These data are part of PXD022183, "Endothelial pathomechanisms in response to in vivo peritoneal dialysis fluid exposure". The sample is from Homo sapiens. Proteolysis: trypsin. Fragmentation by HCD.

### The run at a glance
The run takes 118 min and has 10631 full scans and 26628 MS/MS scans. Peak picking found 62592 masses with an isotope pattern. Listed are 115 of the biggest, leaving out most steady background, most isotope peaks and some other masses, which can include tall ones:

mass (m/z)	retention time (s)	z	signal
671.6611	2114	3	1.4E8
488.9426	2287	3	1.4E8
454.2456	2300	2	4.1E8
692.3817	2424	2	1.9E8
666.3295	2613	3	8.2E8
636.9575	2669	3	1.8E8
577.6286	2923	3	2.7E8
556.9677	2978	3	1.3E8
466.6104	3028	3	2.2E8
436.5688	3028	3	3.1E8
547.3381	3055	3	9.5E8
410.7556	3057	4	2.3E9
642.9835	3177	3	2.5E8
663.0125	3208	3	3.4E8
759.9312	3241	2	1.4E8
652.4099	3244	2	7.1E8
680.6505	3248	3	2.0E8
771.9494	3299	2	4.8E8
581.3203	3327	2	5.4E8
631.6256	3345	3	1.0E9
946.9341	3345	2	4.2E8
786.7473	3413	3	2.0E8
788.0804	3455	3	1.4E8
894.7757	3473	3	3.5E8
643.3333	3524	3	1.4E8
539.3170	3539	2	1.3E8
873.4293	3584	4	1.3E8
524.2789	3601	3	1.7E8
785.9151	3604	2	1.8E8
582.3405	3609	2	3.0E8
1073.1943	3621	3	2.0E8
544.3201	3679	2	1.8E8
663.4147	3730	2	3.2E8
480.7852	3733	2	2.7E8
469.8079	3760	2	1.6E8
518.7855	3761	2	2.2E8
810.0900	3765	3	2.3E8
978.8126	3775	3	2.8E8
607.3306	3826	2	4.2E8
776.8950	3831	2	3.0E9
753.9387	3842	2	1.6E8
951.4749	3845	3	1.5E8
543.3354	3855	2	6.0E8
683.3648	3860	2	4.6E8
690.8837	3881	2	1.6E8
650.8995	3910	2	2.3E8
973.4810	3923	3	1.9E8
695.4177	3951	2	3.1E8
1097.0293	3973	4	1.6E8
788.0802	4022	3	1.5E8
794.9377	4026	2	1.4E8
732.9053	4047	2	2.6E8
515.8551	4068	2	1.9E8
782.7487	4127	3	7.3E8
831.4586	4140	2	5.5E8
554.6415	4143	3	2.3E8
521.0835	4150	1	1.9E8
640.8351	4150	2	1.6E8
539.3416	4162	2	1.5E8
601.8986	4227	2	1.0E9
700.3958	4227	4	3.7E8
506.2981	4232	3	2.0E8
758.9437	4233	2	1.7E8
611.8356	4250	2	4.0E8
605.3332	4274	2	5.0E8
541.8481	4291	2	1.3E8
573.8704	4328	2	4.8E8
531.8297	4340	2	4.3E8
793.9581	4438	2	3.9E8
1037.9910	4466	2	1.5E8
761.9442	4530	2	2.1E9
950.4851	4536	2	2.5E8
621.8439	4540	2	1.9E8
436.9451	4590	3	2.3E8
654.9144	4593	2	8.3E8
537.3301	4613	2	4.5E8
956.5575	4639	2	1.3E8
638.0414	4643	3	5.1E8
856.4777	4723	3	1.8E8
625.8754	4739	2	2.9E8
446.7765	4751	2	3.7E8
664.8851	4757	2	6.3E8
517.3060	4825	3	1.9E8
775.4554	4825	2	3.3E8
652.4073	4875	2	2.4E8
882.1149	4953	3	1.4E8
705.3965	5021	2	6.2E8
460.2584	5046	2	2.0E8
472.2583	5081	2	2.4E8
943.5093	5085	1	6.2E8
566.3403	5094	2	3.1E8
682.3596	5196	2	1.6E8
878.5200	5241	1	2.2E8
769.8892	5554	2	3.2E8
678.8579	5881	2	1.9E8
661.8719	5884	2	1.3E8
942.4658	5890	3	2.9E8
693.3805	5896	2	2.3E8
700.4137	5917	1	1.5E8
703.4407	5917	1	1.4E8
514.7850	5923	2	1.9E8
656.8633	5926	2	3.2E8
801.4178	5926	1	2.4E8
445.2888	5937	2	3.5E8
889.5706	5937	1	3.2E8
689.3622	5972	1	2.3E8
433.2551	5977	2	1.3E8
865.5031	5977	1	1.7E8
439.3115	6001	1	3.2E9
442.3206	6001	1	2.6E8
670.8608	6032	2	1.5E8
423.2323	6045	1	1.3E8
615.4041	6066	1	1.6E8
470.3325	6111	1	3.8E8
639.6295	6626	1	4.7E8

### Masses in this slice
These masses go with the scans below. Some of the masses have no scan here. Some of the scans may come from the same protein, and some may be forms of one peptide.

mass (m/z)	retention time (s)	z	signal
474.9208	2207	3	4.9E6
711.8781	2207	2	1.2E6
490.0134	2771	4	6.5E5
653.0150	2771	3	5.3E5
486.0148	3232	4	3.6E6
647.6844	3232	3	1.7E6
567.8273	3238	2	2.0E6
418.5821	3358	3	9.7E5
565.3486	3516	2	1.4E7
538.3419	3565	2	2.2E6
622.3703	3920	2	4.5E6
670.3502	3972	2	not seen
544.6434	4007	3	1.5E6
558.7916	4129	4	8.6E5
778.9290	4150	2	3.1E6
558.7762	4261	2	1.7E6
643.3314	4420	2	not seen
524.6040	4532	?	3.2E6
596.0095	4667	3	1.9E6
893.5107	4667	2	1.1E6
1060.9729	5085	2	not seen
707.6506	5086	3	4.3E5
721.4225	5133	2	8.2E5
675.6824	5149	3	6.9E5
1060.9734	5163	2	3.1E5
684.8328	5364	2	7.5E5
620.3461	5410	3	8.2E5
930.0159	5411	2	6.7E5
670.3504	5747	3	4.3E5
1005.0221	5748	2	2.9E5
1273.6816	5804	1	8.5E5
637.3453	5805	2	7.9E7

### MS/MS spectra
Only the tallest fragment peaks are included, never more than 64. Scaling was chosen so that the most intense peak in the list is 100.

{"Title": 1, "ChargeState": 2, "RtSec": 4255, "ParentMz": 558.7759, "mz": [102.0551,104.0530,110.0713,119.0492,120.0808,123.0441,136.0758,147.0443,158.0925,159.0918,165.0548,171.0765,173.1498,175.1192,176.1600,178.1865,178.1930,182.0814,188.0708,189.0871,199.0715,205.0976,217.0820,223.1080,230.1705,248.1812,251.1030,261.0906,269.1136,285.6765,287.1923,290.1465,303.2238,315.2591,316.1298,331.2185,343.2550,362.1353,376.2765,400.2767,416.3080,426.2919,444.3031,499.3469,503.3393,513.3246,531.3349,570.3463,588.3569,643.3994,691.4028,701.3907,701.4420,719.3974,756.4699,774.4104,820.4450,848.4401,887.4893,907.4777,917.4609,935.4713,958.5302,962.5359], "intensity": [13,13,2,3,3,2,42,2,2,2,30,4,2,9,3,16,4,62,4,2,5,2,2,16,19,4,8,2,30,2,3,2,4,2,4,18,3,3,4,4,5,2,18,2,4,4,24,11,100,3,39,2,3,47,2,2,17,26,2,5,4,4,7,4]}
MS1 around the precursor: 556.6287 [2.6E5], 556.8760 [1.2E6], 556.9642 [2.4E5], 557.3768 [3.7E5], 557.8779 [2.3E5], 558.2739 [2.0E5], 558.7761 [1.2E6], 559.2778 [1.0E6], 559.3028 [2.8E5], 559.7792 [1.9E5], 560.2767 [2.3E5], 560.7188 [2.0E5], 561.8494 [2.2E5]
Candidate peptides:
1) (tmt)-TLSGMESY - very strong
Matched peaks: 102.0551 -> imm. E | 104.0530 -> imm. M | 136.0758 -> imm. Y | 182.0814 -> y1 | 189.0871 -> int. ES-CO | 199.0715 -> int. ES-H2O | 217.0820 -> int. ES | 230.1705 -> cleaved tag | 251.1030 -> y2-H2O | 261.0906 -> int. ME | 269.1136 -> y2 | 303.2238 -> a1 | 331.2185 -> b1 | 416.3080 -> a2 | 426.2919 -> b2-H2O | 444.3031 -> b2 | 503.3393 -> a3 | 513.3246 -> b3-H2O | 531.3349 -> b3 | 570.3463 -> b4-H2O | 588.3569 -> b4 | 691.4028 -> a5 | 701.3907 -> b5-H2O | 719.3974 -> b5 | 820.4450 -> a6 | 848.4401 -> b6 | 907.4777 -> a7 | 917.4609 -> b7-H2O | 935.4713 -> b7

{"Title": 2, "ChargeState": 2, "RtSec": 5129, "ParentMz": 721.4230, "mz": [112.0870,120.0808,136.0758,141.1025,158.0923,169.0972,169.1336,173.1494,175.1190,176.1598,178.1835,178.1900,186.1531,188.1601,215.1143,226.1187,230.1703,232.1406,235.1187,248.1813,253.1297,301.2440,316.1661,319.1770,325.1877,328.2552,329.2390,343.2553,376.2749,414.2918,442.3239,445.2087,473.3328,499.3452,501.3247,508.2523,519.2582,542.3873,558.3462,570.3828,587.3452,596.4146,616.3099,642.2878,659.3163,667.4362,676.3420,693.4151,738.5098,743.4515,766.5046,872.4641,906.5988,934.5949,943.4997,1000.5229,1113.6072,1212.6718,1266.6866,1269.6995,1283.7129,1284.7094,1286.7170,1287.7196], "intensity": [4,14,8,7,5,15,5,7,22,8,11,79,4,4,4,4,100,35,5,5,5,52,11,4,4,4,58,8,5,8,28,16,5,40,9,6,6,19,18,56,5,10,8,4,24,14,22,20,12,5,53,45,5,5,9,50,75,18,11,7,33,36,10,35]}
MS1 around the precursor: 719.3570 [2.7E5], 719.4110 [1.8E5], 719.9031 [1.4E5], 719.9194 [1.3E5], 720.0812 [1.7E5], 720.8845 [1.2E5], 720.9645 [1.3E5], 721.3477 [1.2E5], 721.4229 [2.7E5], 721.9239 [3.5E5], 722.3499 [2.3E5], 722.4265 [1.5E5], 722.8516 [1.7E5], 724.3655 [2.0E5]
Candidate peptides:
1) (tmt)-VLGAPVPAFEGR - very strong
Matched peaks: 112.0870 -> imm. R-NH3 | 120.0808 -> imm. F | 141.1025 -> int. AP-CO | 158.0923 -> y1-NH3 | 169.0972 -> int. AP | 175.1190 -> y1 | 215.1143 -> y2-NH3 | 226.1187 -> int. GAP | 230.1703 -> cleaved tag | 232.1406 -> y2 | 301.2440 -> a1 | 316.1661 -> int. PAF | 325.1877 -> int. GAPV | 329.2390 -> b1 | 442.3239 -> b2 | 445.2087 -> int. PAFE | 499.3452 -> b3 | 508.2523 -> y4 | 542.3873 -> a4 | 570.3828 -> b4 | 659.3163 -> y6-NH3 | 667.4362 -> b5 | 676.3420 -> y6 | 738.5098 -> a6 | 766.5046 -> b6 | 872.4641 -> y8 | 906.5988 -> a8 | 934.5949 -> b8 | 943.4997 -> y9 | 1000.5229 -> y10 | 1113.6072 -> y11

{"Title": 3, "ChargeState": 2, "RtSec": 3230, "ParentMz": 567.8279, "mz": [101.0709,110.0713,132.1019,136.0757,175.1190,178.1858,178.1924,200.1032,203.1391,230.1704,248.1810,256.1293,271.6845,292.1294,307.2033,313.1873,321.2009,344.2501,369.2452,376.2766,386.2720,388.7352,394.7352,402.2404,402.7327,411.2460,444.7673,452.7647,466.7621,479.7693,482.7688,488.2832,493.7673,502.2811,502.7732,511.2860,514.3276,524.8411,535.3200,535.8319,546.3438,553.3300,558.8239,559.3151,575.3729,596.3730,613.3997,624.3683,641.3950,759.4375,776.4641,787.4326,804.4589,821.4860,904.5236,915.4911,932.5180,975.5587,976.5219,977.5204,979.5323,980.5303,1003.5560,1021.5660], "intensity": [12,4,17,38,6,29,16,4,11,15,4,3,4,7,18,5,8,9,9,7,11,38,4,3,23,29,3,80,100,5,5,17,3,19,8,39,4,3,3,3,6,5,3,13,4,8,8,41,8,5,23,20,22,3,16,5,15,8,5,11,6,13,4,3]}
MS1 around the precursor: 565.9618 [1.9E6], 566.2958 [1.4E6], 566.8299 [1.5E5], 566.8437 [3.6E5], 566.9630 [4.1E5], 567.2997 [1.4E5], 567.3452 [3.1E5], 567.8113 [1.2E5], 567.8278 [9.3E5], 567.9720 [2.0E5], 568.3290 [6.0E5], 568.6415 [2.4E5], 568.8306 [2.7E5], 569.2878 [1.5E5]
Candidate peptides:
1) (tmt)-RPSAYQAL - strong
Matched peaks: 101.0709 -> imm. Q | 132.1019 -> y1 | 136.0757 -> imm. Y | 200.1032 -> int. QA | 203.1391 -> y2 | 230.1704 -> cleaved tag | 256.1293 -> int. PSA | 292.1294 -> int. YQ | 313.1873 -> y3-H2O | 321.2009 -> b4(2+) | 386.2720 -> b1 | 402.7327 -> b5(2+) | 466.7621 -> b6(2+) | 493.7673 -> b7-NH3(2+) | 502.2811 -> b7(2+) | 553.3300 -> b3-NH3 | 558.8239 -> prec-H2O(2+) | 559.3151 -> prec-NH3(2+) | 613.3997 -> a4 | 624.3683 -> b4-NH3 | 641.3950 -> b4 | 776.4641 -> a5 | 787.4326 -> b5-NH3 | 804.4589 -> b5 | 904.5236 -> a6 | 915.4911 -> b6-NH3 | 932.5180 -> b6 | 975.5587 -> a7 | 1003.5560 -> b7

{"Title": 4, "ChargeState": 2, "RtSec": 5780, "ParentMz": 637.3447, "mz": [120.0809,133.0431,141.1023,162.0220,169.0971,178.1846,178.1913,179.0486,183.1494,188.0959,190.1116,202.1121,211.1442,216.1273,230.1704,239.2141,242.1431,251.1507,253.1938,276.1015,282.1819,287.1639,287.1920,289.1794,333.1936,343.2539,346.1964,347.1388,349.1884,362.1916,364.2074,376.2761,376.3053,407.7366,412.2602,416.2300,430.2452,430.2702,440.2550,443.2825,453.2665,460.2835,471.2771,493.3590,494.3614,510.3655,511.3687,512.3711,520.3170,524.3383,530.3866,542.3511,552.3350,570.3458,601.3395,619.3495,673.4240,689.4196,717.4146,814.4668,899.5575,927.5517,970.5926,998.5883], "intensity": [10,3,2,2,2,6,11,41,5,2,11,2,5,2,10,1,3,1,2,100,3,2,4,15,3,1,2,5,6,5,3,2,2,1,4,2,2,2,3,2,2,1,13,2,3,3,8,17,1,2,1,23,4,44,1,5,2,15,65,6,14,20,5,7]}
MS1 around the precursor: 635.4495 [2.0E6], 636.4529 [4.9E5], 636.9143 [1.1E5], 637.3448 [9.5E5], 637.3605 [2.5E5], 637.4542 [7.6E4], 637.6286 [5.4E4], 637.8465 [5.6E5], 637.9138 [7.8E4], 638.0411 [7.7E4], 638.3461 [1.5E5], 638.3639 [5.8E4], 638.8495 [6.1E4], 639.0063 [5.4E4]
Candidate peptides:
1) (tmt)-GPSVFPLAPC(cam) - very strong
Matched peaks: 120.0809 -> imm. F | 133.0431 -> imm. C(cam) | 141.1023 -> int. AP-CO | 169.0971 -> int. AP | 179.0486 -> y1 | 183.1494 -> int. PL-CO | 211.1442 -> int. PL | 230.1704 -> cleaved tag | 276.1015 -> y2 | 282.1819 -> int. PLA | 287.1920 -> b1 | 347.1388 -> y3 | 443.2825 -> a3 | 453.2665 -> b3-H2O | 471.2771 -> b3 | 542.3511 -> a4 | 552.3350 -> b4-H2O | 570.3458 -> b4 | 689.4196 -> a5 | 717.4146 -> b5 | 814.4668 -> b6 | 899.5575 -> a7 | 927.5517 -> b7 | 970.5926 -> a8 | 998.5883 -> b8

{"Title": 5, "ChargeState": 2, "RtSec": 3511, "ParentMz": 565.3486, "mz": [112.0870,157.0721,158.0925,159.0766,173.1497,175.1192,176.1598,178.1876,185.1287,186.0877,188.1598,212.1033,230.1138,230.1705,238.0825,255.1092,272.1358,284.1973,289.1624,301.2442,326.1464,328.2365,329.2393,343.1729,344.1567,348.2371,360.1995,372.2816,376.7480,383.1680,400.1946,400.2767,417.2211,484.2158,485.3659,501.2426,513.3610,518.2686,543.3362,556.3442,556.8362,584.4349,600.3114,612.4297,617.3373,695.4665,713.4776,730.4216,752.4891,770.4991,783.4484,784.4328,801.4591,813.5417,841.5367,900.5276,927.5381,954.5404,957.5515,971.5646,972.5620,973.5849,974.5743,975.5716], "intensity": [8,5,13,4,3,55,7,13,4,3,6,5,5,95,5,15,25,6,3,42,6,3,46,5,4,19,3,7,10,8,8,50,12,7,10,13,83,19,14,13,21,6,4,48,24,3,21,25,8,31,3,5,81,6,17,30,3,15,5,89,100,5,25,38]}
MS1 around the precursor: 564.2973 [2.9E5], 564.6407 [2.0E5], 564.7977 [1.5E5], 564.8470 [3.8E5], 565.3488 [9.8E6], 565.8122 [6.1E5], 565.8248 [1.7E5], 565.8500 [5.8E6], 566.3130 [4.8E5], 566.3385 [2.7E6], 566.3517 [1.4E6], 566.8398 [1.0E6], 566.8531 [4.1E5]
Candidate peptides:
1) (tmt)-VALVTGANR - very strong
Matched peaks: 112.0870 -> imm. R-NH3 | 158.0925 -> y1-NH3 | 159.0766 -> int. TG | 175.1192 -> y1 | 185.1287 -> int. AL | 186.0877 -> int. AN | 212.1033 -> int. TGA-H2O | 230.1138 -> int. TGA | 230.1705 -> cleaved tag | 272.1358 -> y2-NH3 | 284.1973 -> int. ALV | 289.1624 -> y2 | 301.2442 -> a1 | 329.2393 -> b1 | 343.1729 -> y3-NH3 | 344.1567 -> int. TGAN | 360.1995 -> y3 | 372.2816 -> a2 | 400.1946 -> y4-NH3 | 400.2767 -> b2 | 417.2211 -> y4 | 485.3659 -> a3 | 501.2426 -> y5-NH3 | 513.3610 -> b3 | 518.2686 -> y5 | 556.3442 -> prec-H2O(2+) | 556.8362 -> prec-NH3(2+) | 584.4349 -> a4 | 600.3114 -> y6-NH3 | 612.4297 -> b4 | 617.3373 -> y6 | 695.4665 -> b5-H2O | 713.4776 -> b5 | 730.4216 -> y7 | 752.4891 -> b6-H2O | 770.4991 -> b6 | 783.4484 -> y8-H2O | 784.4328 -> y8-NH3 | 801.4591 -> y8 | 813.5417 -> a7 | 841.5367 -> b7

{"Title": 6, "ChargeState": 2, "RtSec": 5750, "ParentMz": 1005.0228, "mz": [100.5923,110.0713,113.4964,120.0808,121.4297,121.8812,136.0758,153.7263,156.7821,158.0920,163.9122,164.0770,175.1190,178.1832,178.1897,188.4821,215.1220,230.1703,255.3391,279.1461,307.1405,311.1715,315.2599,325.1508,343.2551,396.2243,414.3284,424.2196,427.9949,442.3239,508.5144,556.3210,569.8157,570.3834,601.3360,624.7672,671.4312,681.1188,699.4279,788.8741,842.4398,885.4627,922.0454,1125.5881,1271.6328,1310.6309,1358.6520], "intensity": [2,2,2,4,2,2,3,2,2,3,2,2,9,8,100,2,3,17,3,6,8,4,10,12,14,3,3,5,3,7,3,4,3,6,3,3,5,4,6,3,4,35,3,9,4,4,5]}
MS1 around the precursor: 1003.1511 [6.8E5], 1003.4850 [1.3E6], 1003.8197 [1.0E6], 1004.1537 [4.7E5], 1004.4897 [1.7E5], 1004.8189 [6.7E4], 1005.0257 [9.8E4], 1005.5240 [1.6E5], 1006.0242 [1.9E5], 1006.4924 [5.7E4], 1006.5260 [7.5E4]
Candidate peptides:
1) (tmt)-IVQEFYDPMTPVNAR - very strong
Matched peaks: 120.0808 -> imm. F | 136.0758 -> imm. Y | 158.0920 -> y1-NH3 | 175.1190 -> y1 | 230.1703 -> cleaved tag | 311.1715 -> int. PVN | 315.2599 -> a1 | 343.2551 -> b1 | 414.3284 -> a2 | 442.3239 -> b2 | 556.3210 -> y5 | 570.3834 -> b3 | 671.4312 -> a4 | 699.4279 -> b4 | 885.4627 -> y8 | 1310.6309 -> y11

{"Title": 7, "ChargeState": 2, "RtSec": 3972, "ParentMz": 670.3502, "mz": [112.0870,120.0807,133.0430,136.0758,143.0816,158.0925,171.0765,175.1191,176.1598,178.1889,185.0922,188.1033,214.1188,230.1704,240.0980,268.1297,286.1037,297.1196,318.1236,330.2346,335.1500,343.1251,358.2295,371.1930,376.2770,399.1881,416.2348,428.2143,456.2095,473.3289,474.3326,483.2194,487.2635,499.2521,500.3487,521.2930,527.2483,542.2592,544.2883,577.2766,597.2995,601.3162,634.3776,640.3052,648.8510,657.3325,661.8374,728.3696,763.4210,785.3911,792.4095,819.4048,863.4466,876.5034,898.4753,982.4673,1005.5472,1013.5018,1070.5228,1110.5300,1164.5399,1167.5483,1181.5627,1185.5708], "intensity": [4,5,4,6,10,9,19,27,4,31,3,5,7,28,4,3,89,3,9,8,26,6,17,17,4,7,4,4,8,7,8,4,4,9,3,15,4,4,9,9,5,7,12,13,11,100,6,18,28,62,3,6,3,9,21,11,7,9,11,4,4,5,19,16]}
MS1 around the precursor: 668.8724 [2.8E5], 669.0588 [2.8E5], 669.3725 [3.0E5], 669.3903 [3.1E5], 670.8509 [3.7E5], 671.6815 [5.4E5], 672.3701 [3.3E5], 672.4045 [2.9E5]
Candidate peptides:
1) (tmt)-QYLELEC(cam)R - very strong
Matched peaks: 112.0870 -> imm. R-NH3 | 133.0430 -> imm. C(cam) | 136.0758 -> imm. Y | 158.0925 -> y1-NH3 | 175.1191 -> y1 | 230.1704 -> cleaved tag | 318.1236 -> y2-NH3 | 330.2346 -> a1 | 335.1500 -> y2 | 358.2295 -> b1 | 483.2194 -> y7-NH3(2+) | 521.2930 -> b2 | 577.2766 -> y4 | 634.3776 -> b3 | 661.8374 -> prec-NH3(2+) | 763.4210 -> b4 | 819.4048 -> y6 | 876.5034 -> b5 | 982.4673 -> y7 | 1005.5472 -> b6

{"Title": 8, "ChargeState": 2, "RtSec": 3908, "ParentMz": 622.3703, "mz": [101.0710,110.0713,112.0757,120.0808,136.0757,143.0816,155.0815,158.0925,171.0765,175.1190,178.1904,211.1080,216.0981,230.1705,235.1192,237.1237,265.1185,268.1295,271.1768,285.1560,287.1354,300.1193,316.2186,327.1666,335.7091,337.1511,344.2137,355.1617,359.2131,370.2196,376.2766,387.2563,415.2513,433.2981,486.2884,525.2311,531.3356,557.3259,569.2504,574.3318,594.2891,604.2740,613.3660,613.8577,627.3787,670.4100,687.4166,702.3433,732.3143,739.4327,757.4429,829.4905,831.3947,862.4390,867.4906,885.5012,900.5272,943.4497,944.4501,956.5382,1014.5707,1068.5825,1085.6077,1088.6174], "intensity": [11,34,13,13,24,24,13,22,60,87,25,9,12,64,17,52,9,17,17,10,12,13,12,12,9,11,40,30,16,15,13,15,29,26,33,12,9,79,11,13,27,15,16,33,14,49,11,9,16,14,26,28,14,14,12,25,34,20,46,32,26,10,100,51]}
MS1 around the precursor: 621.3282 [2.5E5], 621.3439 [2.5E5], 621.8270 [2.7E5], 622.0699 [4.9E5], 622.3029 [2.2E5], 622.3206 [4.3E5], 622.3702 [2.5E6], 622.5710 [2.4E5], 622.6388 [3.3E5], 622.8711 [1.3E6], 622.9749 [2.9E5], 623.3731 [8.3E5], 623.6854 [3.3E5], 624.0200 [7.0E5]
Candidate peptides:
1) (tmt)-NAAALSQALR - very strong
Matched peaks: 101.0710 -> imm. Q | 158.0925 -> y1-NH3 | 175.1190 -> y1 | 230.1705 -> cleaved tag | 271.1768 -> y2-NH3 | 287.1354 -> int. SQA | 316.2186 -> a1 | 344.2137 -> b1 | 387.2563 -> a2 | 415.2513 -> b2 | 486.2884 -> b3 | 557.3259 -> b4 | 574.3318 -> y5 | 613.3660 -> prec-H2O(2+) | 613.8577 -> prec-NH3(2+) | 670.4100 -> b5 | 687.4166 -> y6 | 739.4327 -> b6-H2O | 757.4429 -> b6 | 829.4905 -> y8 | 867.4906 -> b7-H2O | 885.5012 -> b7 | 900.5272 -> y9 | 956.5382 -> b8

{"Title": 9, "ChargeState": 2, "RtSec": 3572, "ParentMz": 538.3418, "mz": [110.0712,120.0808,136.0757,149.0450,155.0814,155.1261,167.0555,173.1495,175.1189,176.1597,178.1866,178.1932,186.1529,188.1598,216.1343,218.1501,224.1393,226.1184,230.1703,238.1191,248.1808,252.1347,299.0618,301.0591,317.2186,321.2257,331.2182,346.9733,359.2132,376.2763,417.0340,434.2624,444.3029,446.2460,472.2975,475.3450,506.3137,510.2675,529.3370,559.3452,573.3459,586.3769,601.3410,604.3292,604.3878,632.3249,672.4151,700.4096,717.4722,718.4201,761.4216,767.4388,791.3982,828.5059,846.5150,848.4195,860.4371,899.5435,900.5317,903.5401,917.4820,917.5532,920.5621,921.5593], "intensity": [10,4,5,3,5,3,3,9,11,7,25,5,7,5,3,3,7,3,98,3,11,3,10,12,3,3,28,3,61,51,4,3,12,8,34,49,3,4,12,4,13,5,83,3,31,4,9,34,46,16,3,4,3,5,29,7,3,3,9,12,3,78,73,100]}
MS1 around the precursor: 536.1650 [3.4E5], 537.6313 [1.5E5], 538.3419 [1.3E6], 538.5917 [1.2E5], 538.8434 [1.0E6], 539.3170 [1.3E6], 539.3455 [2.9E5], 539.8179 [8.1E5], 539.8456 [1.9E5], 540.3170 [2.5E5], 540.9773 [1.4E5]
Candidate peptides: no peptide assigned

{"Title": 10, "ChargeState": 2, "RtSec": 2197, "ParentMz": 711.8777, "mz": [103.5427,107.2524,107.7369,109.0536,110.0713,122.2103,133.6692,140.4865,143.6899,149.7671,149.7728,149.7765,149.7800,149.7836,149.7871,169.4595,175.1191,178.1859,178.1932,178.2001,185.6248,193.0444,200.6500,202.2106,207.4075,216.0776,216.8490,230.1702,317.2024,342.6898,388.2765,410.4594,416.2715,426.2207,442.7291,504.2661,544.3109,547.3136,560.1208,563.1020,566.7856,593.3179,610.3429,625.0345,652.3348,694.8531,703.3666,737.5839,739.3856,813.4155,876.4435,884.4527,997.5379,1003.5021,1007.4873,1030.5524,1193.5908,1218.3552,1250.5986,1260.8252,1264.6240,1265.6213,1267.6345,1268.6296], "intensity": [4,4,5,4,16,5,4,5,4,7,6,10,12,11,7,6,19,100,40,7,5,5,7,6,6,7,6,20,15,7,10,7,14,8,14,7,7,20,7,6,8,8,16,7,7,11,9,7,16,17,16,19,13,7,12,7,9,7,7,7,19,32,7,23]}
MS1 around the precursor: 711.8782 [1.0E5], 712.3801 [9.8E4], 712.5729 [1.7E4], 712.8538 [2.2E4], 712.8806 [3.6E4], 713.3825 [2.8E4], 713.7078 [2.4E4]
Candidate peptides:
1) (tmt)-SVMHEALHNR - very strong
Matched peaks: 110.0713 -> imm. H | 175.1191 -> y1 | 230.1702 -> cleaved tag | 317.2024 -> b1 | 388.2765 -> a2 | 416.2715 -> b2 | 426.2207 -> y3 | 442.7291 -> b6(2+) | 547.3136 -> b3 | 593.3179 -> y5-NH3 | 610.3429 -> y5 | 703.3666 -> prec-NH3(2+) | 739.3856 -> y6 | 813.4155 -> b5 | 876.4435 -> y7 | 884.4527 -> b6 | 997.5379 -> b7 | 1007.4873 -> y8

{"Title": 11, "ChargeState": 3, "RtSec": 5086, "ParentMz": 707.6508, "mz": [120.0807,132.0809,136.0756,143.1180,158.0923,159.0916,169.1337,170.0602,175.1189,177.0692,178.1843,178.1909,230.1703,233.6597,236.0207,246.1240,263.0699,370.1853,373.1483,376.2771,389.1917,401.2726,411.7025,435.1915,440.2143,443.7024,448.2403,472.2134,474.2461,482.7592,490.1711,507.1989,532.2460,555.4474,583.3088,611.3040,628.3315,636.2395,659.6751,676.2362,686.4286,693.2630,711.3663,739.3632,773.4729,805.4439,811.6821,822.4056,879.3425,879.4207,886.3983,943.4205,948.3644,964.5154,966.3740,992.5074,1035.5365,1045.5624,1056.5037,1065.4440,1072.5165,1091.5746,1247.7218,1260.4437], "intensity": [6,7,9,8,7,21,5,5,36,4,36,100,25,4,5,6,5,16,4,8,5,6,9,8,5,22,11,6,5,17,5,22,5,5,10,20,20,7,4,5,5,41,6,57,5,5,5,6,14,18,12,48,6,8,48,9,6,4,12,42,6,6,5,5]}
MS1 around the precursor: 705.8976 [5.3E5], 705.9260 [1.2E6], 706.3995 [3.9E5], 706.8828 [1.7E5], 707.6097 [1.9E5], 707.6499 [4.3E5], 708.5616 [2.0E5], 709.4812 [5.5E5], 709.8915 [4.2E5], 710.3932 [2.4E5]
Candidate peptides:
1) (tmt)-W(diox)YQM(ox)GIVSWGEGC(cam)DR - strong
Matched peaks: 136.0756 -> imm. Y | 158.0923 -> y1-NH3 | 159.0916 -> imm. W | 175.1189 -> y1 | 230.1703 -> cleaved tag | 373.1483 -> int. WGE | 448.2403 -> b1 | 490.1711 -> y4-NH3 | 507.1989 -> y4 | 583.3088 -> a2 | 611.3040 -> b2 | 636.2395 -> y5 | 676.2362 -> y6-NH3 | 693.2630 -> y6 | 711.3663 -> a3 | 739.3632 -> b3 | 822.4056 -> b4-CH4SO | 879.3425 -> y7 | 879.4207 -> b5-CH4SO | 886.3983 -> b4 | 943.4205 -> b5 | 948.3644 -> y8-H2O | 966.3740 -> y8 | 992.5074 -> b6-CH4SO | 1056.5037 -> b6 | 1065.4440 -> y9 | 1091.5746 -> b7-CH4SO

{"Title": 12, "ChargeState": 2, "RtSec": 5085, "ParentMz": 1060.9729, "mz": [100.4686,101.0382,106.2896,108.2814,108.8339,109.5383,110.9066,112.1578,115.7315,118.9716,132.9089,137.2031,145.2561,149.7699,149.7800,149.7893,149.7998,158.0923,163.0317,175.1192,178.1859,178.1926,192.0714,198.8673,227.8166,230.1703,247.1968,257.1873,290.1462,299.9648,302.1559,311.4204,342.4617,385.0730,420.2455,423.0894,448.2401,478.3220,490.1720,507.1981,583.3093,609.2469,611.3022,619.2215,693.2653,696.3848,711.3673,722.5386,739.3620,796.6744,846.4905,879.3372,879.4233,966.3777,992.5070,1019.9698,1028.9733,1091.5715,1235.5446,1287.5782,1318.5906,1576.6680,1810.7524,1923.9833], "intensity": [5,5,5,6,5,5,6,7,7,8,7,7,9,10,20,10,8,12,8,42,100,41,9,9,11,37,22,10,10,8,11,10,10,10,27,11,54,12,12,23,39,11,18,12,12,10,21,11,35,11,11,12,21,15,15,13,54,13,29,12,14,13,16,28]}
The same neutral mass as scan 11, at another charge and at about the same time. Shared peaks include that scan's b1, b2, b3, y1, y4, y6, y7 and y8.
Candidate peptides:
1) (tmt)-W(diox)YQM(ox)GIVSWGEGC(cam)DR - strong
Matched peaks: 158.0923 -> y1-NH3 | 175.1192 -> y1 | 230.1703 -> cleaved tag | 290.1462 -> y2 | 420.2455 -> a1 | 448.2401 -> b1 | 490.1720 -> y4-NH3 | 507.1981 -> y4 | 583.3093 -> a2 | 611.3022 -> b2 | 693.2653 -> y6 | 711.3673 -> a3 | 739.3620 -> b3 | 879.3372 -> y7 | 879.4233 -> b5-CH4SO | 966.3777 -> y8 | 992.5070 -> b6-CH4SO | 1028.9733 -> prec-CH4SO(2+) | 1091.5715 -> b7-CH4SO | 1235.5446 -> y11 | 1318.5906 -> y12-CH4SO

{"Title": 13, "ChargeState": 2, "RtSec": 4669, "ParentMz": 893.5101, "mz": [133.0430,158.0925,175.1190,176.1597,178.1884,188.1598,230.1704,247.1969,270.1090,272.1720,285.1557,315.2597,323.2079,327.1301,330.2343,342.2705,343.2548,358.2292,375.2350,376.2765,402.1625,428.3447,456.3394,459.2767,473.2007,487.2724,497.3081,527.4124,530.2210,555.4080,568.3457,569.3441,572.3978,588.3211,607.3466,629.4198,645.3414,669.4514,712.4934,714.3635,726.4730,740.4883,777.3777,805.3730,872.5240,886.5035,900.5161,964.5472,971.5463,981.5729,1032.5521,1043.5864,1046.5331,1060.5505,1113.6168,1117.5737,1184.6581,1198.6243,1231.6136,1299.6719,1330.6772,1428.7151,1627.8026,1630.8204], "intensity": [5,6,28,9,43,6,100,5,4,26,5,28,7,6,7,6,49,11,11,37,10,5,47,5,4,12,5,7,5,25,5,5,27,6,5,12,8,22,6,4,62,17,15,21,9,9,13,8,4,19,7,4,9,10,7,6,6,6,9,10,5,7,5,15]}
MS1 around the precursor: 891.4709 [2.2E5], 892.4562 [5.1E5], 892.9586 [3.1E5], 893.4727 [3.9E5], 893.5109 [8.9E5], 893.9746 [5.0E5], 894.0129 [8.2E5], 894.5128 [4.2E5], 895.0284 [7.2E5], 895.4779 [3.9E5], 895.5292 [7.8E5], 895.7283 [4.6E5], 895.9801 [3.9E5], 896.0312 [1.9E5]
Candidate peptides:
1) (tmt)-ILVNAC(cam)C(cam)PGPVK(tmt) - very strong
Matched peaks: 133.0430 -> imm. C(cam) | 230.1704 -> cleaved tag | 285.1557 -> int. VNA | 315.2597 -> a1 | 343.2548 -> b1 | 376.2765 -> y1 | 428.3447 -> a2 | 456.3394 -> b2 | 527.4124 -> a3 | 555.4080 -> b3 | 572.3978 -> y3 | 629.4198 -> y4 | 669.4514 -> b4 | 712.4934 -> a5 | 726.4730 -> y5 | 740.4883 -> b5 | 872.5240 -> a6 | 886.5035 -> y6 | 900.5161 -> b6 | 1032.5521 -> a7 | 1046.5331 -> y7 | 1060.5505 -> b7 | 1117.5737 -> y8 | 1231.6136 -> y9 | 1330.6772 -> y10

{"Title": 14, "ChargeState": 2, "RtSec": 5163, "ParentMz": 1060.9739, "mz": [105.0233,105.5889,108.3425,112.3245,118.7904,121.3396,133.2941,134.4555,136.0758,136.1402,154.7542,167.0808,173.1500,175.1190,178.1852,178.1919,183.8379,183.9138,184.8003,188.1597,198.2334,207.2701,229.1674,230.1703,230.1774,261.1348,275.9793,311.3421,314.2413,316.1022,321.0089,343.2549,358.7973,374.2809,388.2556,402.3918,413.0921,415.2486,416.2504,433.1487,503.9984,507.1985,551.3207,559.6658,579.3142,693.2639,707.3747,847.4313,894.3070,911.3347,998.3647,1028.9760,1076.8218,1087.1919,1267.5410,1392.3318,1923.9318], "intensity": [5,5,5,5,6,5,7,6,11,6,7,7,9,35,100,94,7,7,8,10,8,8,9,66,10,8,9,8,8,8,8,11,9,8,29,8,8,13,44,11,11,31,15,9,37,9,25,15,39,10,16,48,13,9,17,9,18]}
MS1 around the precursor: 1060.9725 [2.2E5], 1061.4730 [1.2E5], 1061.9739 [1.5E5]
The same precursor as scan 12. A modification may sit on another residue here, which would move the fragments between the two sites. Shared peaks include scan 12's y1, y4 and y6.
Candidate peptides:
1) (tmt)-WYQM(ox)GIVSW(diox)GEGC(cam)DR - strong
Matched peaks: 136.0758 -> imm. Y | 175.1190 -> y1 | 230.1703 -> cleaved tag | 388.2556 -> a1 | 416.2504 -> b1 | 433.1487 -> y3-NH3 | 507.1985 -> y4 | 551.3207 -> a2 | 579.3142 -> b2 | 693.2639 -> y6 | 707.3747 -> b3 | 847.4313 -> b5-CH4SO | 894.3070 -> y7-NH3 | 911.3347 -> y7 | 998.3647 -> y8 | 1028.9760 -> prec-CH4SO(2+) | 1267.5410 -> y11

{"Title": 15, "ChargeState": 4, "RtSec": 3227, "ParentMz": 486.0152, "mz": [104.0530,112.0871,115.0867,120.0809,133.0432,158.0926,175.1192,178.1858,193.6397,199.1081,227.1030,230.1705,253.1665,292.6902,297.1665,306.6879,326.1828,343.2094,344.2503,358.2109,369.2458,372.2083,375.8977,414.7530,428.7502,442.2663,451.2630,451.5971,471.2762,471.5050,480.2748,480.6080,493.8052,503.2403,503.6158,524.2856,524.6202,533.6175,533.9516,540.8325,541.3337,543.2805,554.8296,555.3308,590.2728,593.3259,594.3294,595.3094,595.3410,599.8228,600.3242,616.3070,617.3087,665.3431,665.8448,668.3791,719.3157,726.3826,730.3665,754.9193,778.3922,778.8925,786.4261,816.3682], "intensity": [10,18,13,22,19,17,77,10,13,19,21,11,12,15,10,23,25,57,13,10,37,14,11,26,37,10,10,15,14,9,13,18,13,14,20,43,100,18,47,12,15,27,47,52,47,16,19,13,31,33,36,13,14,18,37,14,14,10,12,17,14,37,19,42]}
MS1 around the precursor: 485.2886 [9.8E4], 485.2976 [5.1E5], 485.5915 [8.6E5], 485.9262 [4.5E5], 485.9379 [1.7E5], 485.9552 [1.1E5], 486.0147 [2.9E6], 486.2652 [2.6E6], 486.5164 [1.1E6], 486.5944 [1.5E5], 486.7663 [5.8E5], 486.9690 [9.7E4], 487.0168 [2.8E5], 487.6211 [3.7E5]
Candidate peptides:
1) (tmt)-RPEMLLRPESC(cam)PAR - very strong
Matched peaks: 104.0530 -> imm. M | 112.0871 -> imm. R-NH3 | 133.0432 -> imm. C(cam) | 158.0926 -> y1-NH3 | 175.1192 -> y1 | 193.6397 -> b1(2+) | 199.1081 -> int. PE-CO | 227.1030 -> int. PE | 230.1705 -> cleaved tag | 306.6879 -> b3(2+) | 326.1828 -> y3-NH3 | 343.2094 -> y3 | 372.2083 -> b4(2+) | 375.8977 -> b7(3+) | 428.7502 -> b5(2+) | 451.2630 -> b9(3+) | 451.5971 -> b9(3+)+i | 480.2748 -> b10(3+) | 480.6080 -> b10(3+)+i | 503.2403 -> y4 | 533.6175 -> b11(3+) | 543.2805 -> y9(2+) | 554.8296 -> b7-NH3(2+) | 555.3308 -> b7-NH3(2+)+i | 590.2728 -> y5 | 595.3410 -> b3-NH3 | 599.8228 -> y10(2+) | 600.3242 -> y10(2+)+i | 665.3431 -> y11(2+) | 719.3157 -> y6 | 726.3826 -> b4-NH3 | 778.3922 -> y13(2+) | 816.3682 -> y7

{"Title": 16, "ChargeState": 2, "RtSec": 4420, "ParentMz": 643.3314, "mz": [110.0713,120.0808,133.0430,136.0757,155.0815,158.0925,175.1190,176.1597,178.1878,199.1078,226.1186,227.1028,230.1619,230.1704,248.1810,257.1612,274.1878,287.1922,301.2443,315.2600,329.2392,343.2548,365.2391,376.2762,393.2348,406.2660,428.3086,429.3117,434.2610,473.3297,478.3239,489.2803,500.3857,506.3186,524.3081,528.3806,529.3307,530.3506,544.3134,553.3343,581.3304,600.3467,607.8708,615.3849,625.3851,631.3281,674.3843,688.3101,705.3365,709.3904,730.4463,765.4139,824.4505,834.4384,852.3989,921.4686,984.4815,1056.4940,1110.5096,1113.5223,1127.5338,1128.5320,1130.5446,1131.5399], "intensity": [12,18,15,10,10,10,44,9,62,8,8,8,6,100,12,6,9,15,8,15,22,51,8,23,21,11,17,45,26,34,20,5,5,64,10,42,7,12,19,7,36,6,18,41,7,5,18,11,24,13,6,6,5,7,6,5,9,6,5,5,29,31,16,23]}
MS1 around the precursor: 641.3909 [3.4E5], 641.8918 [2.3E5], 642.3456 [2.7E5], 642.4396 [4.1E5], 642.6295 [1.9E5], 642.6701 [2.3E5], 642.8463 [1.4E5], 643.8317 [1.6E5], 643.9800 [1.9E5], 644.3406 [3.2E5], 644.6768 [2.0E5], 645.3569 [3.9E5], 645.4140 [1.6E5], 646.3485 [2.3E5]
Candidate peptides:
1) (tmt)-GFFPSSC(cam)VR - very strong
Matched peaks: 120.0808 -> imm. F | 133.0430 -> imm. C(cam) | 158.0925 -> y1-NH3 | 175.1190 -> y1 | 230.1704 -> cleaved tag | 257.1612 -> y2-NH3 | 274.1878 -> y2 | 287.1922 -> b1 | 406.2660 -> a2 | 434.2610 -> b2 | 553.3343 -> a3 | 581.3304 -> b3 | 688.3101 -> y6-NH3 | 705.3365 -> y6 | 765.4139 -> b5 | 834.4384 -> b6-H2O | 852.3989 -> y7

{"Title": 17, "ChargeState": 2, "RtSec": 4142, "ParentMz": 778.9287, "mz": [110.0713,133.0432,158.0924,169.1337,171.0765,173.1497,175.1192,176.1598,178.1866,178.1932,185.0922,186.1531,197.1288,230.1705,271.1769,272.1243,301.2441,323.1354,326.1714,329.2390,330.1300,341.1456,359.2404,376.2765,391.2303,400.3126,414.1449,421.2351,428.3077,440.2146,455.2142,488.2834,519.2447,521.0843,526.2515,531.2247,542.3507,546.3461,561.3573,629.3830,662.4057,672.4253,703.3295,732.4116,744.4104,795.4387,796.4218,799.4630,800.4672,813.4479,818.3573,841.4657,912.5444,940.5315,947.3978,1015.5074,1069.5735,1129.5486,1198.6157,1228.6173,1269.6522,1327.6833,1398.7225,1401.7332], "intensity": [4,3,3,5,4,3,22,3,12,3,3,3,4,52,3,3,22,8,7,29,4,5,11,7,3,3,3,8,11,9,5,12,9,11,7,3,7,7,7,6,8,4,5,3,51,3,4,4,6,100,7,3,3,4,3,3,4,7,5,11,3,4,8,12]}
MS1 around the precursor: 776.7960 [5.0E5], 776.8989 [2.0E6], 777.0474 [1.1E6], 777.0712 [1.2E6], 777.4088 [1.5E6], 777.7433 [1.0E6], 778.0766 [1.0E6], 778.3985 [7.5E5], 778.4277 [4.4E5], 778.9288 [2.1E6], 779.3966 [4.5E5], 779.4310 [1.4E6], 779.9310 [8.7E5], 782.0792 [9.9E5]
Candidate peptides:
1) (tmt)-VVNSDPVEEAIR - very strong
Matched peaks: 158.0924 -> y1-NH3 | 169.1337 -> int. PV-CO | 175.1192 -> y1 | 197.1288 -> int. PV | 230.1705 -> cleaved tag | 271.1769 -> y2-NH3 | 301.2441 -> a1 | 326.1714 -> int. PVE | 329.2390 -> b1 | 330.1300 -> int. EEA | 359.2404 -> y3 | 400.3126 -> a2 | 428.3077 -> b2 | 455.2142 -> int. PVEE | 488.2834 -> y4 | 526.2515 -> int. PVEEA | 542.3507 -> b3 | 629.3830 -> b4 | 744.4104 -> b5 | 795.4387 -> y7-H2O | 796.4218 -> y7-NH3 | 813.4479 -> y7 | 841.4657 -> b6 | 940.5315 -> b7 | 1015.5074 -> y9 | 1069.5735 -> b8 | 1129.5486 -> y10 | 1198.6157 -> b9 | 1228.6173 -> y11 | 1269.6522 -> b10

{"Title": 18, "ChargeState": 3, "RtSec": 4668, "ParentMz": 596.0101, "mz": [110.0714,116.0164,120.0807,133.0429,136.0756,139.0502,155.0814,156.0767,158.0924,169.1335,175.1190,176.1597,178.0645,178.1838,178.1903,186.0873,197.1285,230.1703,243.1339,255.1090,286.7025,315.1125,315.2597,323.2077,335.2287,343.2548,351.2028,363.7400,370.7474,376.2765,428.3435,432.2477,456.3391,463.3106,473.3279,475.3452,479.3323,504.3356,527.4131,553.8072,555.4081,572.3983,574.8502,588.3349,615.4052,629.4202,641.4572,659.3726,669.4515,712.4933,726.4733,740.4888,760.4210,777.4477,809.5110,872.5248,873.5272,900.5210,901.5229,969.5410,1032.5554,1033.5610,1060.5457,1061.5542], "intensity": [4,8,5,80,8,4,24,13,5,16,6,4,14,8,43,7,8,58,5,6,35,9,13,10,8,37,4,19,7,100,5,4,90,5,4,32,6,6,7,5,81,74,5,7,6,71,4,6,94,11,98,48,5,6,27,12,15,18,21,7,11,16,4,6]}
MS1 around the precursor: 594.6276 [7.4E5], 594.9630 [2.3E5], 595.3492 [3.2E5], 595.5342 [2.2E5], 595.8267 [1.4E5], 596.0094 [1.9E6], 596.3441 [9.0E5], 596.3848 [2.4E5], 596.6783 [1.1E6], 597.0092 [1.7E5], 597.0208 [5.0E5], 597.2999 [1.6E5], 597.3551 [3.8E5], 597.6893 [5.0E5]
Same neutral mass as scan 13, in a different charge state and at about the same time. The peaks in common include that scan's b4, b5, b6, b7, y1, y3, y4 and y5.
Candidate peptides:
1) (tmt)-ILVNAC(cam)C(cam)PGPVK(tmt) - very strong
Matched peaks: 133.0429 -> imm. C(cam) | 155.0814 -> int. PG | 158.0924 -> int. NA-CO | 169.1335 -> int. PV-CO | 186.0873 -> int. NA | 197.1285 -> int. PV | 230.1703 -> cleaved tag | 286.7025 -> y3(2+) | 315.1125 -> int. C(cam)PG | 315.2597 -> a1 | 343.2548 -> b1 | 351.2028 -> int. PGPV | 363.7400 -> y5(2+) | 376.2765 -> y1 | 428.3435 -> a2 | 456.3391 -> b2 | 475.3452 -> y2 | 527.4131 -> a3 | 555.4081 -> b3 | 572.3983 -> y3 | 629.4202 -> y4 | 641.4572 -> a4 | 669.4515 -> b4 | 712.4933 -> a5 | 726.4733 -> y5 | 740.4888 -> b5 | 872.5248 -> a6 | 900.5210 -> b6 | 1032.5554 -> a7 | 1060.5457 -> b7 | 1061.5542 -> b7+i

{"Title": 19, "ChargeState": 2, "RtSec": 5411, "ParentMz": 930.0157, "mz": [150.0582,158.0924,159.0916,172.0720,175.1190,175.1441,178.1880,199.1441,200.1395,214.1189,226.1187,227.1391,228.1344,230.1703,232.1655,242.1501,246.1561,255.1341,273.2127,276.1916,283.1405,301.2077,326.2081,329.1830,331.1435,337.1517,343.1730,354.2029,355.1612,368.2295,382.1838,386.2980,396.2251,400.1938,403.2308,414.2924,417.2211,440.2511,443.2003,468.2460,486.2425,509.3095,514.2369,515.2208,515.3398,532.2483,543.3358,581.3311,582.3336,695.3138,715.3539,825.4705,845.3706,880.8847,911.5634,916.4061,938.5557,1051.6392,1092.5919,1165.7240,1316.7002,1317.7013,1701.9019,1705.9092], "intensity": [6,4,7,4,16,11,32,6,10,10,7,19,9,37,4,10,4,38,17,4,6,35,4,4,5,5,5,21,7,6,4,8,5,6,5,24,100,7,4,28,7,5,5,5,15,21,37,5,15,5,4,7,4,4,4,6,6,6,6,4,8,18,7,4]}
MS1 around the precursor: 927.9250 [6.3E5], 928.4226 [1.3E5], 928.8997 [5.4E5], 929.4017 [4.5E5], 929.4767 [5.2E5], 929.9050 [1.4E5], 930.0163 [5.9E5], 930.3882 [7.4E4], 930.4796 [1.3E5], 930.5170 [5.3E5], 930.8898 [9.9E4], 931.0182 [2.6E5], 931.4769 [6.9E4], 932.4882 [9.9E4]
Candidate peptides:
1) (tmt)-ALEPQGLLLYN(deam)GNAR - very strong
Matched peaks: 158.0924 -> y1-NH3 | 172.0720 -> int. GN | 175.1190 -> y1 | 226.1187 -> int. PQ | 230.1703 -> cleaved tag | 246.1561 -> y2 | 273.2127 -> a1 | 283.1405 -> int. PQG | 301.2077 -> b1 | 337.1517 -> int. EPQ-H2O | 343.1730 -> y3-NH3 | 355.1612 -> int. EPQ | 386.2980 -> a2 | 396.2251 -> int. PQGL | 400.1938 -> y4-NH3 | 414.2924 -> b2 | 417.2211 -> y4 | 468.2460 -> int. LEPQ | 509.3095 -> int. PQGLL | 515.2208 -> y5-NH3 | 515.3398 -> a3 | 532.2483 -> y5 | 543.3358 -> b3 | 695.3138 -> y6 | 825.4705 -> b6 | 938.5557 -> b7 | 1051.6392 -> b8 | 1316.7002 -> y12

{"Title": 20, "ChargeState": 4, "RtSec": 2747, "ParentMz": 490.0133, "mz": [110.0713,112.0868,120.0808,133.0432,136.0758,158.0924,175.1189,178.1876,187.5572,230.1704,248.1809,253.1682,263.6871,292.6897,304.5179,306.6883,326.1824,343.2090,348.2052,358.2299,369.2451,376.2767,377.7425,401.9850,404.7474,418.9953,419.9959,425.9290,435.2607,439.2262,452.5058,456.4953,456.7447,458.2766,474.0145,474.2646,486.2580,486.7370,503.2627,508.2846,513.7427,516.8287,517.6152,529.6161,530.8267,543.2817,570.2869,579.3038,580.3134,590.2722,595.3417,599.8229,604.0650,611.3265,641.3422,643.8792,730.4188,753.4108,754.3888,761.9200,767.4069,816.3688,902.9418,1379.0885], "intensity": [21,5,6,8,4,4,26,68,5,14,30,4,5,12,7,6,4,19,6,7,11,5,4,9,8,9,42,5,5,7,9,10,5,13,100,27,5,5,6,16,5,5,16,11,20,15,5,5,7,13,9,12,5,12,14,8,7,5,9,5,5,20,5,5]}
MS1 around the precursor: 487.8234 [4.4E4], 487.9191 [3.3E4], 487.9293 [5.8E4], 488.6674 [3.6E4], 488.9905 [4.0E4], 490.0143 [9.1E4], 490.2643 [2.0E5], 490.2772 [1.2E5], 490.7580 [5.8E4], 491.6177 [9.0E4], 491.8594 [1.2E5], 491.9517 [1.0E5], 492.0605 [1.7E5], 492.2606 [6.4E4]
Relative to scan 15, this peptide measures about 15.99 Da heavier. The peaks in common include scan 15's b3(2+), y1, y3, y5, y7, y9(2+) and y10(2+).
Candidate peptides:
1) (tmt)-RPEM(ox)LLRPESC(cam)PAR - very strong
Matched peaks: 112.0868 -> imm. R-NH3 | 133.0432 -> imm. C(cam) | 158.0924 -> y1-NH3 | 175.1189 -> y1 | 230.1704 -> cleaved tag | 306.6883 -> b3(2+) | 326.1824 -> y3-NH3 | 343.2090 -> y3 | 474.0145 -> prec-CH4SO(4+) | 474.2646 -> prec-CH4SO(4+)+i | 486.7370 -> y8(2+) | 543.2817 -> y9(2+) | 590.2722 -> y5 | 595.3417 -> b3-NH3 | 599.8229 -> y10(2+) | 816.3688 -> y7

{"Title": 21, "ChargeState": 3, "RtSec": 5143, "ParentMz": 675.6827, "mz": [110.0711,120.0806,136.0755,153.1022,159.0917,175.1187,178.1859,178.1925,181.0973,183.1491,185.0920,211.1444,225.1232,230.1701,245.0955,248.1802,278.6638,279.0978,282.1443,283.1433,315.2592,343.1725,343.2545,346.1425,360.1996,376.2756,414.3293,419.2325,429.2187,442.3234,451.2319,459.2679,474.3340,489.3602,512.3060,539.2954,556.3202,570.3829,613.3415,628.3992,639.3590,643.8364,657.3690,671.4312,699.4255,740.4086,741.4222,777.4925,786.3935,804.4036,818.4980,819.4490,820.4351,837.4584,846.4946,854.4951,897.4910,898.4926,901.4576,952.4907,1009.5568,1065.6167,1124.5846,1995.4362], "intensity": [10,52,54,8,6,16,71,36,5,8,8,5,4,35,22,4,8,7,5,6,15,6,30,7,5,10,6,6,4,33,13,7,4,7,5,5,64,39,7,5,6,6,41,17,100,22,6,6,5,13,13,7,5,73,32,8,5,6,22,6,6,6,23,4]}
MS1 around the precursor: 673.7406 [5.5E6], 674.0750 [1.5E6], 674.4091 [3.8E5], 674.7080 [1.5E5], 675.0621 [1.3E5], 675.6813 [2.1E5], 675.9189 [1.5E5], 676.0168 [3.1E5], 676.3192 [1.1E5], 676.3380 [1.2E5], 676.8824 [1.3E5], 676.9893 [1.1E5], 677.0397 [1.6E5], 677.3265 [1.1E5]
Relative to scan 6, this peptide measures about 16.00 Da heavier. Shared peaks include that scan's b1, b2, b3, b4, y1 and y5. Moved by the same mass: that scan's y8 to 901.4576.
Candidate peptides:
1) (tmt)-IVQEFYDPM(ox)TPVNAR - very strong
Matched peaks: 120.0806 -> imm. F | 136.0755 -> imm. Y | 175.1187 -> y1 | 230.1701 -> cleaved tag | 245.0955 -> int. PM(ox) | 278.6638 -> y5(2+) | 279.0978 -> int. YD | 315.2592 -> a1 | 343.1725 -> y3-NH3 | 343.2545 -> b1 | 346.1425 -> int. PM(ox)T | 360.1996 -> y3 | 414.3293 -> a2 | 419.2325 -> y8-CH4SO(2+) | 442.3234 -> b2 | 451.2319 -> y8(2+) | 459.2679 -> y4 | 539.2954 -> y5-NH3 | 556.3202 -> y5 | 570.3829 -> b3 | 639.3590 -> y6-H2O | 657.3690 -> y6 | 671.4312 -> a4 | 699.4255 -> b4 | 740.4086 -> y7-CH4SO | 786.3935 -> y7-H2O | 804.4036 -> y7 | 818.4980 -> a5 | 837.4584 -> y8-CH4SO | 846.4946 -> b5 | 901.4576 -> y8 | 952.4907 -> y9-CH4SO | 1009.5568 -> b6 | 1124.5846 -> b7

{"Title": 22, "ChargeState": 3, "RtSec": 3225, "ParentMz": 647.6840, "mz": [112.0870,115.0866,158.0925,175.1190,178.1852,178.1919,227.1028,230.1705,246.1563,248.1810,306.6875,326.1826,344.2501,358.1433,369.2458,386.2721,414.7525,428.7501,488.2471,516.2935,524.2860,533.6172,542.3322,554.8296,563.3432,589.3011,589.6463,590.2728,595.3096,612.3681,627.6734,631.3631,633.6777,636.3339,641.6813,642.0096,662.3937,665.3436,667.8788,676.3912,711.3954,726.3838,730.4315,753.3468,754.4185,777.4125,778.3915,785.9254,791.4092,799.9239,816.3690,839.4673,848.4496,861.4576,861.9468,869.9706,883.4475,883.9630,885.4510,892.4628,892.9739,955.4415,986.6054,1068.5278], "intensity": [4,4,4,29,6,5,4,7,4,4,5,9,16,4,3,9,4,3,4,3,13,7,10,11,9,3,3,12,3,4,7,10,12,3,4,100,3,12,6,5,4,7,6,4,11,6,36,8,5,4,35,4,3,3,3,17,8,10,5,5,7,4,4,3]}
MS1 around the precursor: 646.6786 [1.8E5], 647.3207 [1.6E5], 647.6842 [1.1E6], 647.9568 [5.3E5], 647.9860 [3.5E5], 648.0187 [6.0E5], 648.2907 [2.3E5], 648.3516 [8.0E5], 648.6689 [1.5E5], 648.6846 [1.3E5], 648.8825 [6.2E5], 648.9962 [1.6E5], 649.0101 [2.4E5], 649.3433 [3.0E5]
Same neutral mass as scan 15, in a different charge state and at about the same time. The peaks in common include that scan's b3(2+), b5(2+), y1, y5, y7, y11(2+) and y13(2+).
Candidate peptides:
1) (tmt)-RPEMLLRPESC(cam)PAR - very strong
Matched peaks: 112.0870 -> imm. R-NH3 | 158.0925 -> y1-NH3 | 175.1190 -> y1 | 227.1028 -> int. PE | 230.1705 -> cleaved tag | 246.1563 -> y2 | 306.6875 -> b3(2+) | 326.1826 -> y3-NH3 | 358.1433 -> int. PEM | 386.2721 -> b1 | 428.7501 -> b5(2+) | 554.8296 -> b7-NH3(2+) | 563.3432 -> b7(2+) | 590.2728 -> y5 | 612.3681 -> b3 | 641.6813 -> prec-H2O(3+) | 642.0096 -> prec-NH3(3+) | 665.3436 -> y11(2+) | 667.8788 -> b9-NH3(2+) | 676.3912 -> b9(2+) | 711.3954 -> b10-NH3(2+) | 726.3838 -> b4-NH3 | 778.3915 -> y13(2+) | 791.4092 -> b11-NH3(2+) | 799.9239 -> b11(2+) | 816.3690 -> y7 | 839.4673 -> b5-NH3 | 848.4496 -> b12(2+) | 883.9630 -> b13(2+) | 955.4415 -> y8-NH3 | 1068.5278 -> y9-NH3

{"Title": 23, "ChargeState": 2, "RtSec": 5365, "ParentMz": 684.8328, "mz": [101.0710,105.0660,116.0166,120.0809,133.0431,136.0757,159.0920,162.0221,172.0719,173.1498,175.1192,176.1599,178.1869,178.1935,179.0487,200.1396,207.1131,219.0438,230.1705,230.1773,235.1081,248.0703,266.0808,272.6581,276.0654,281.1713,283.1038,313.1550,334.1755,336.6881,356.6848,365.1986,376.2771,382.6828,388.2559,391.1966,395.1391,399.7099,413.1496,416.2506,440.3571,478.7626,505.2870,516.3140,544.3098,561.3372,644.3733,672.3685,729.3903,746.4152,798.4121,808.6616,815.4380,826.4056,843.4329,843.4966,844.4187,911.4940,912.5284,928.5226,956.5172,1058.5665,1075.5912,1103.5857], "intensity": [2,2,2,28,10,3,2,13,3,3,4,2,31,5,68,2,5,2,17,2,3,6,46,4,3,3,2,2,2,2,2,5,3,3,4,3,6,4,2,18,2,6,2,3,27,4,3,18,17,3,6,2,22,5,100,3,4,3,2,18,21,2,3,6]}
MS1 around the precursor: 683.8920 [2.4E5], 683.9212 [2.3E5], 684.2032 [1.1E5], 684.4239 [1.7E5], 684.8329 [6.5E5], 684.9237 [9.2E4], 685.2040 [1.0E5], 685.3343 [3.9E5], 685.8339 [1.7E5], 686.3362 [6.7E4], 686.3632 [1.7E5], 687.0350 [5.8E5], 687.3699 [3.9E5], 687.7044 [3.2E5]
Candidate peptides:
1) (tmt)-WQQGNIFSC(cam) - very strong
Matched peaks: 101.0710 -> imm. Q | 120.0809 -> imm. F | 133.0431 -> imm. C(cam) | 159.0920 -> imm. W | 172.0719 -> int. GN | 179.0487 -> y1 | 207.1131 -> int. FS-CO | 230.1705 -> cleaved tag | 235.1081 -> int. FS | 248.0703 -> y2-H2O | 266.0808 -> y2 | 388.2559 -> a1 | 395.1391 -> y3-H2O | 413.1496 -> y3 | 416.2506 -> b1 | 516.3140 -> a2 | 544.3098 -> b2 | 644.3733 -> a3 | 672.3685 -> b3 | 729.3903 -> b4 | 815.4380 -> a5 | 826.4056 -> b5-NH3 | 843.4329 -> b5 | 928.5226 -> a6 | 956.5172 -> b6 | 1075.5912 -> a7 | 1103.5857 -> b7

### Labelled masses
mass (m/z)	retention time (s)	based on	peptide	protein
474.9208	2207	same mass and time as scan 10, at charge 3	(tmt)-SVMHEALHNR	IGHG3
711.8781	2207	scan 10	(tmt)-SVMHEALHNR	IGHG3
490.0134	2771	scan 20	(tmt)-RPEM(ox)LLRPESC(cam)PAR	AGRN
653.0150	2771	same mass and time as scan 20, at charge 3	(tmt)-RPEM(ox)LLRPESC(cam)PAR	AGRN
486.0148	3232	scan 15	(tmt)-RPEMLLRPESC(cam)PAR	AGRN
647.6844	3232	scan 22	(tmt)-RPEMLLRPESC(cam)PAR	AGRN
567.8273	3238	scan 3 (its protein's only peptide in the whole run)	(tmt)-RPSAYQAL	CD68 (rests on one peptide)
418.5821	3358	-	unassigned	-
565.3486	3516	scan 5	(tmt)-VALVTGANR	CBR3
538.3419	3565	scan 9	unassigned	-
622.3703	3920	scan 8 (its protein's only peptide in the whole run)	(tmt)-NAAALSQALR	SELENOH (rests on one peptide)
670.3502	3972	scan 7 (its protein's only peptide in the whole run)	(tmt)-QYLELEC(cam)R	TAOK1 (rests on one peptide)
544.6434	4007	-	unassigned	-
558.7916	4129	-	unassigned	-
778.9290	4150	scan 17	(tmt)-VVNSDPVEEAIR	EHHADH
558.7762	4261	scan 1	(tmt)-TLSGMESY	CCT4
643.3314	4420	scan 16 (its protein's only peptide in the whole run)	(tmt)-GFFPSSC(cam)VR	DNMBP (rests on one peptide)
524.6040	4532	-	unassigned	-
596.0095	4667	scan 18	(tmt)-ILVNAC(cam)C(cam)PGPVK(tmt)	CBR3
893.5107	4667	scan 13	(tmt)-ILVNAC(cam)C(cam)PGPVK(tmt)	CBR3
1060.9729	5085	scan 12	(tmt)-W(diox)YQM(ox)GIVSWGEGC(cam)DR	F2
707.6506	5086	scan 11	(tmt)-W(diox)YQM(ox)GIVSWGEGC(cam)DR	F2
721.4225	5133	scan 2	(tmt)-VLGAPVPAFEGR	AGRN
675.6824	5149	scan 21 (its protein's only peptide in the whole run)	(tmt)-IVQEFYDPM(ox)TPVNAR	CLDN1 (rests on one peptide)
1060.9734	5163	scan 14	(tmt)-WYQM(ox)GIVSW(diox)GEGC(cam)DR	F2
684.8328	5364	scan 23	(tmt)-WQQGNIFSC(cam)	IGHG3
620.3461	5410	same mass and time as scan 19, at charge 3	(tmt)-ALEPQGLLLYN(deam)GNAR	AGRN
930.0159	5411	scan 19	(tmt)-ALEPQGLLLYN(deam)GNAR	AGRN
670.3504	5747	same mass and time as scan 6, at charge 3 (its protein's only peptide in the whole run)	(tmt)-IVQEFYDPMTPVNAR	CLDN1 (rests on one peptide)
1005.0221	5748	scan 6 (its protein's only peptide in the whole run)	(tmt)-IVQEFYDPMTPVNAR	CLDN1 (rests on one peptide)
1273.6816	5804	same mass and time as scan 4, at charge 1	(tmt)-GPSVFPLAPC(cam)	IGHG3 (or a close relative)
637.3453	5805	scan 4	(tmt)-GPSVFPLAPC(cam)	IGHG3 (or a close relative)

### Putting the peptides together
- Scans 2, 15, 19, 20 and 22: 3 peptides of Agrin (AGRN, O00468). These scans cover residues 339-352, 1369-1380 and 1402-1416 of its 2068 residues.
- Scans 4, 10 and 23: 3 peptides of Immunoglobulin heavy constant gamma 3 (IGHG3, P01860). These scans cover residues 5-14 and 347-365 of its 446 residues. 1 of the peptides could also come from a close relative.
- Scans 5, 13 and 18: 2 peptides of Carbonyl reductase [NADPH] 3 (CBR3, O75828). These scans cover residues 7-15 and 221-232 of its 277 residues.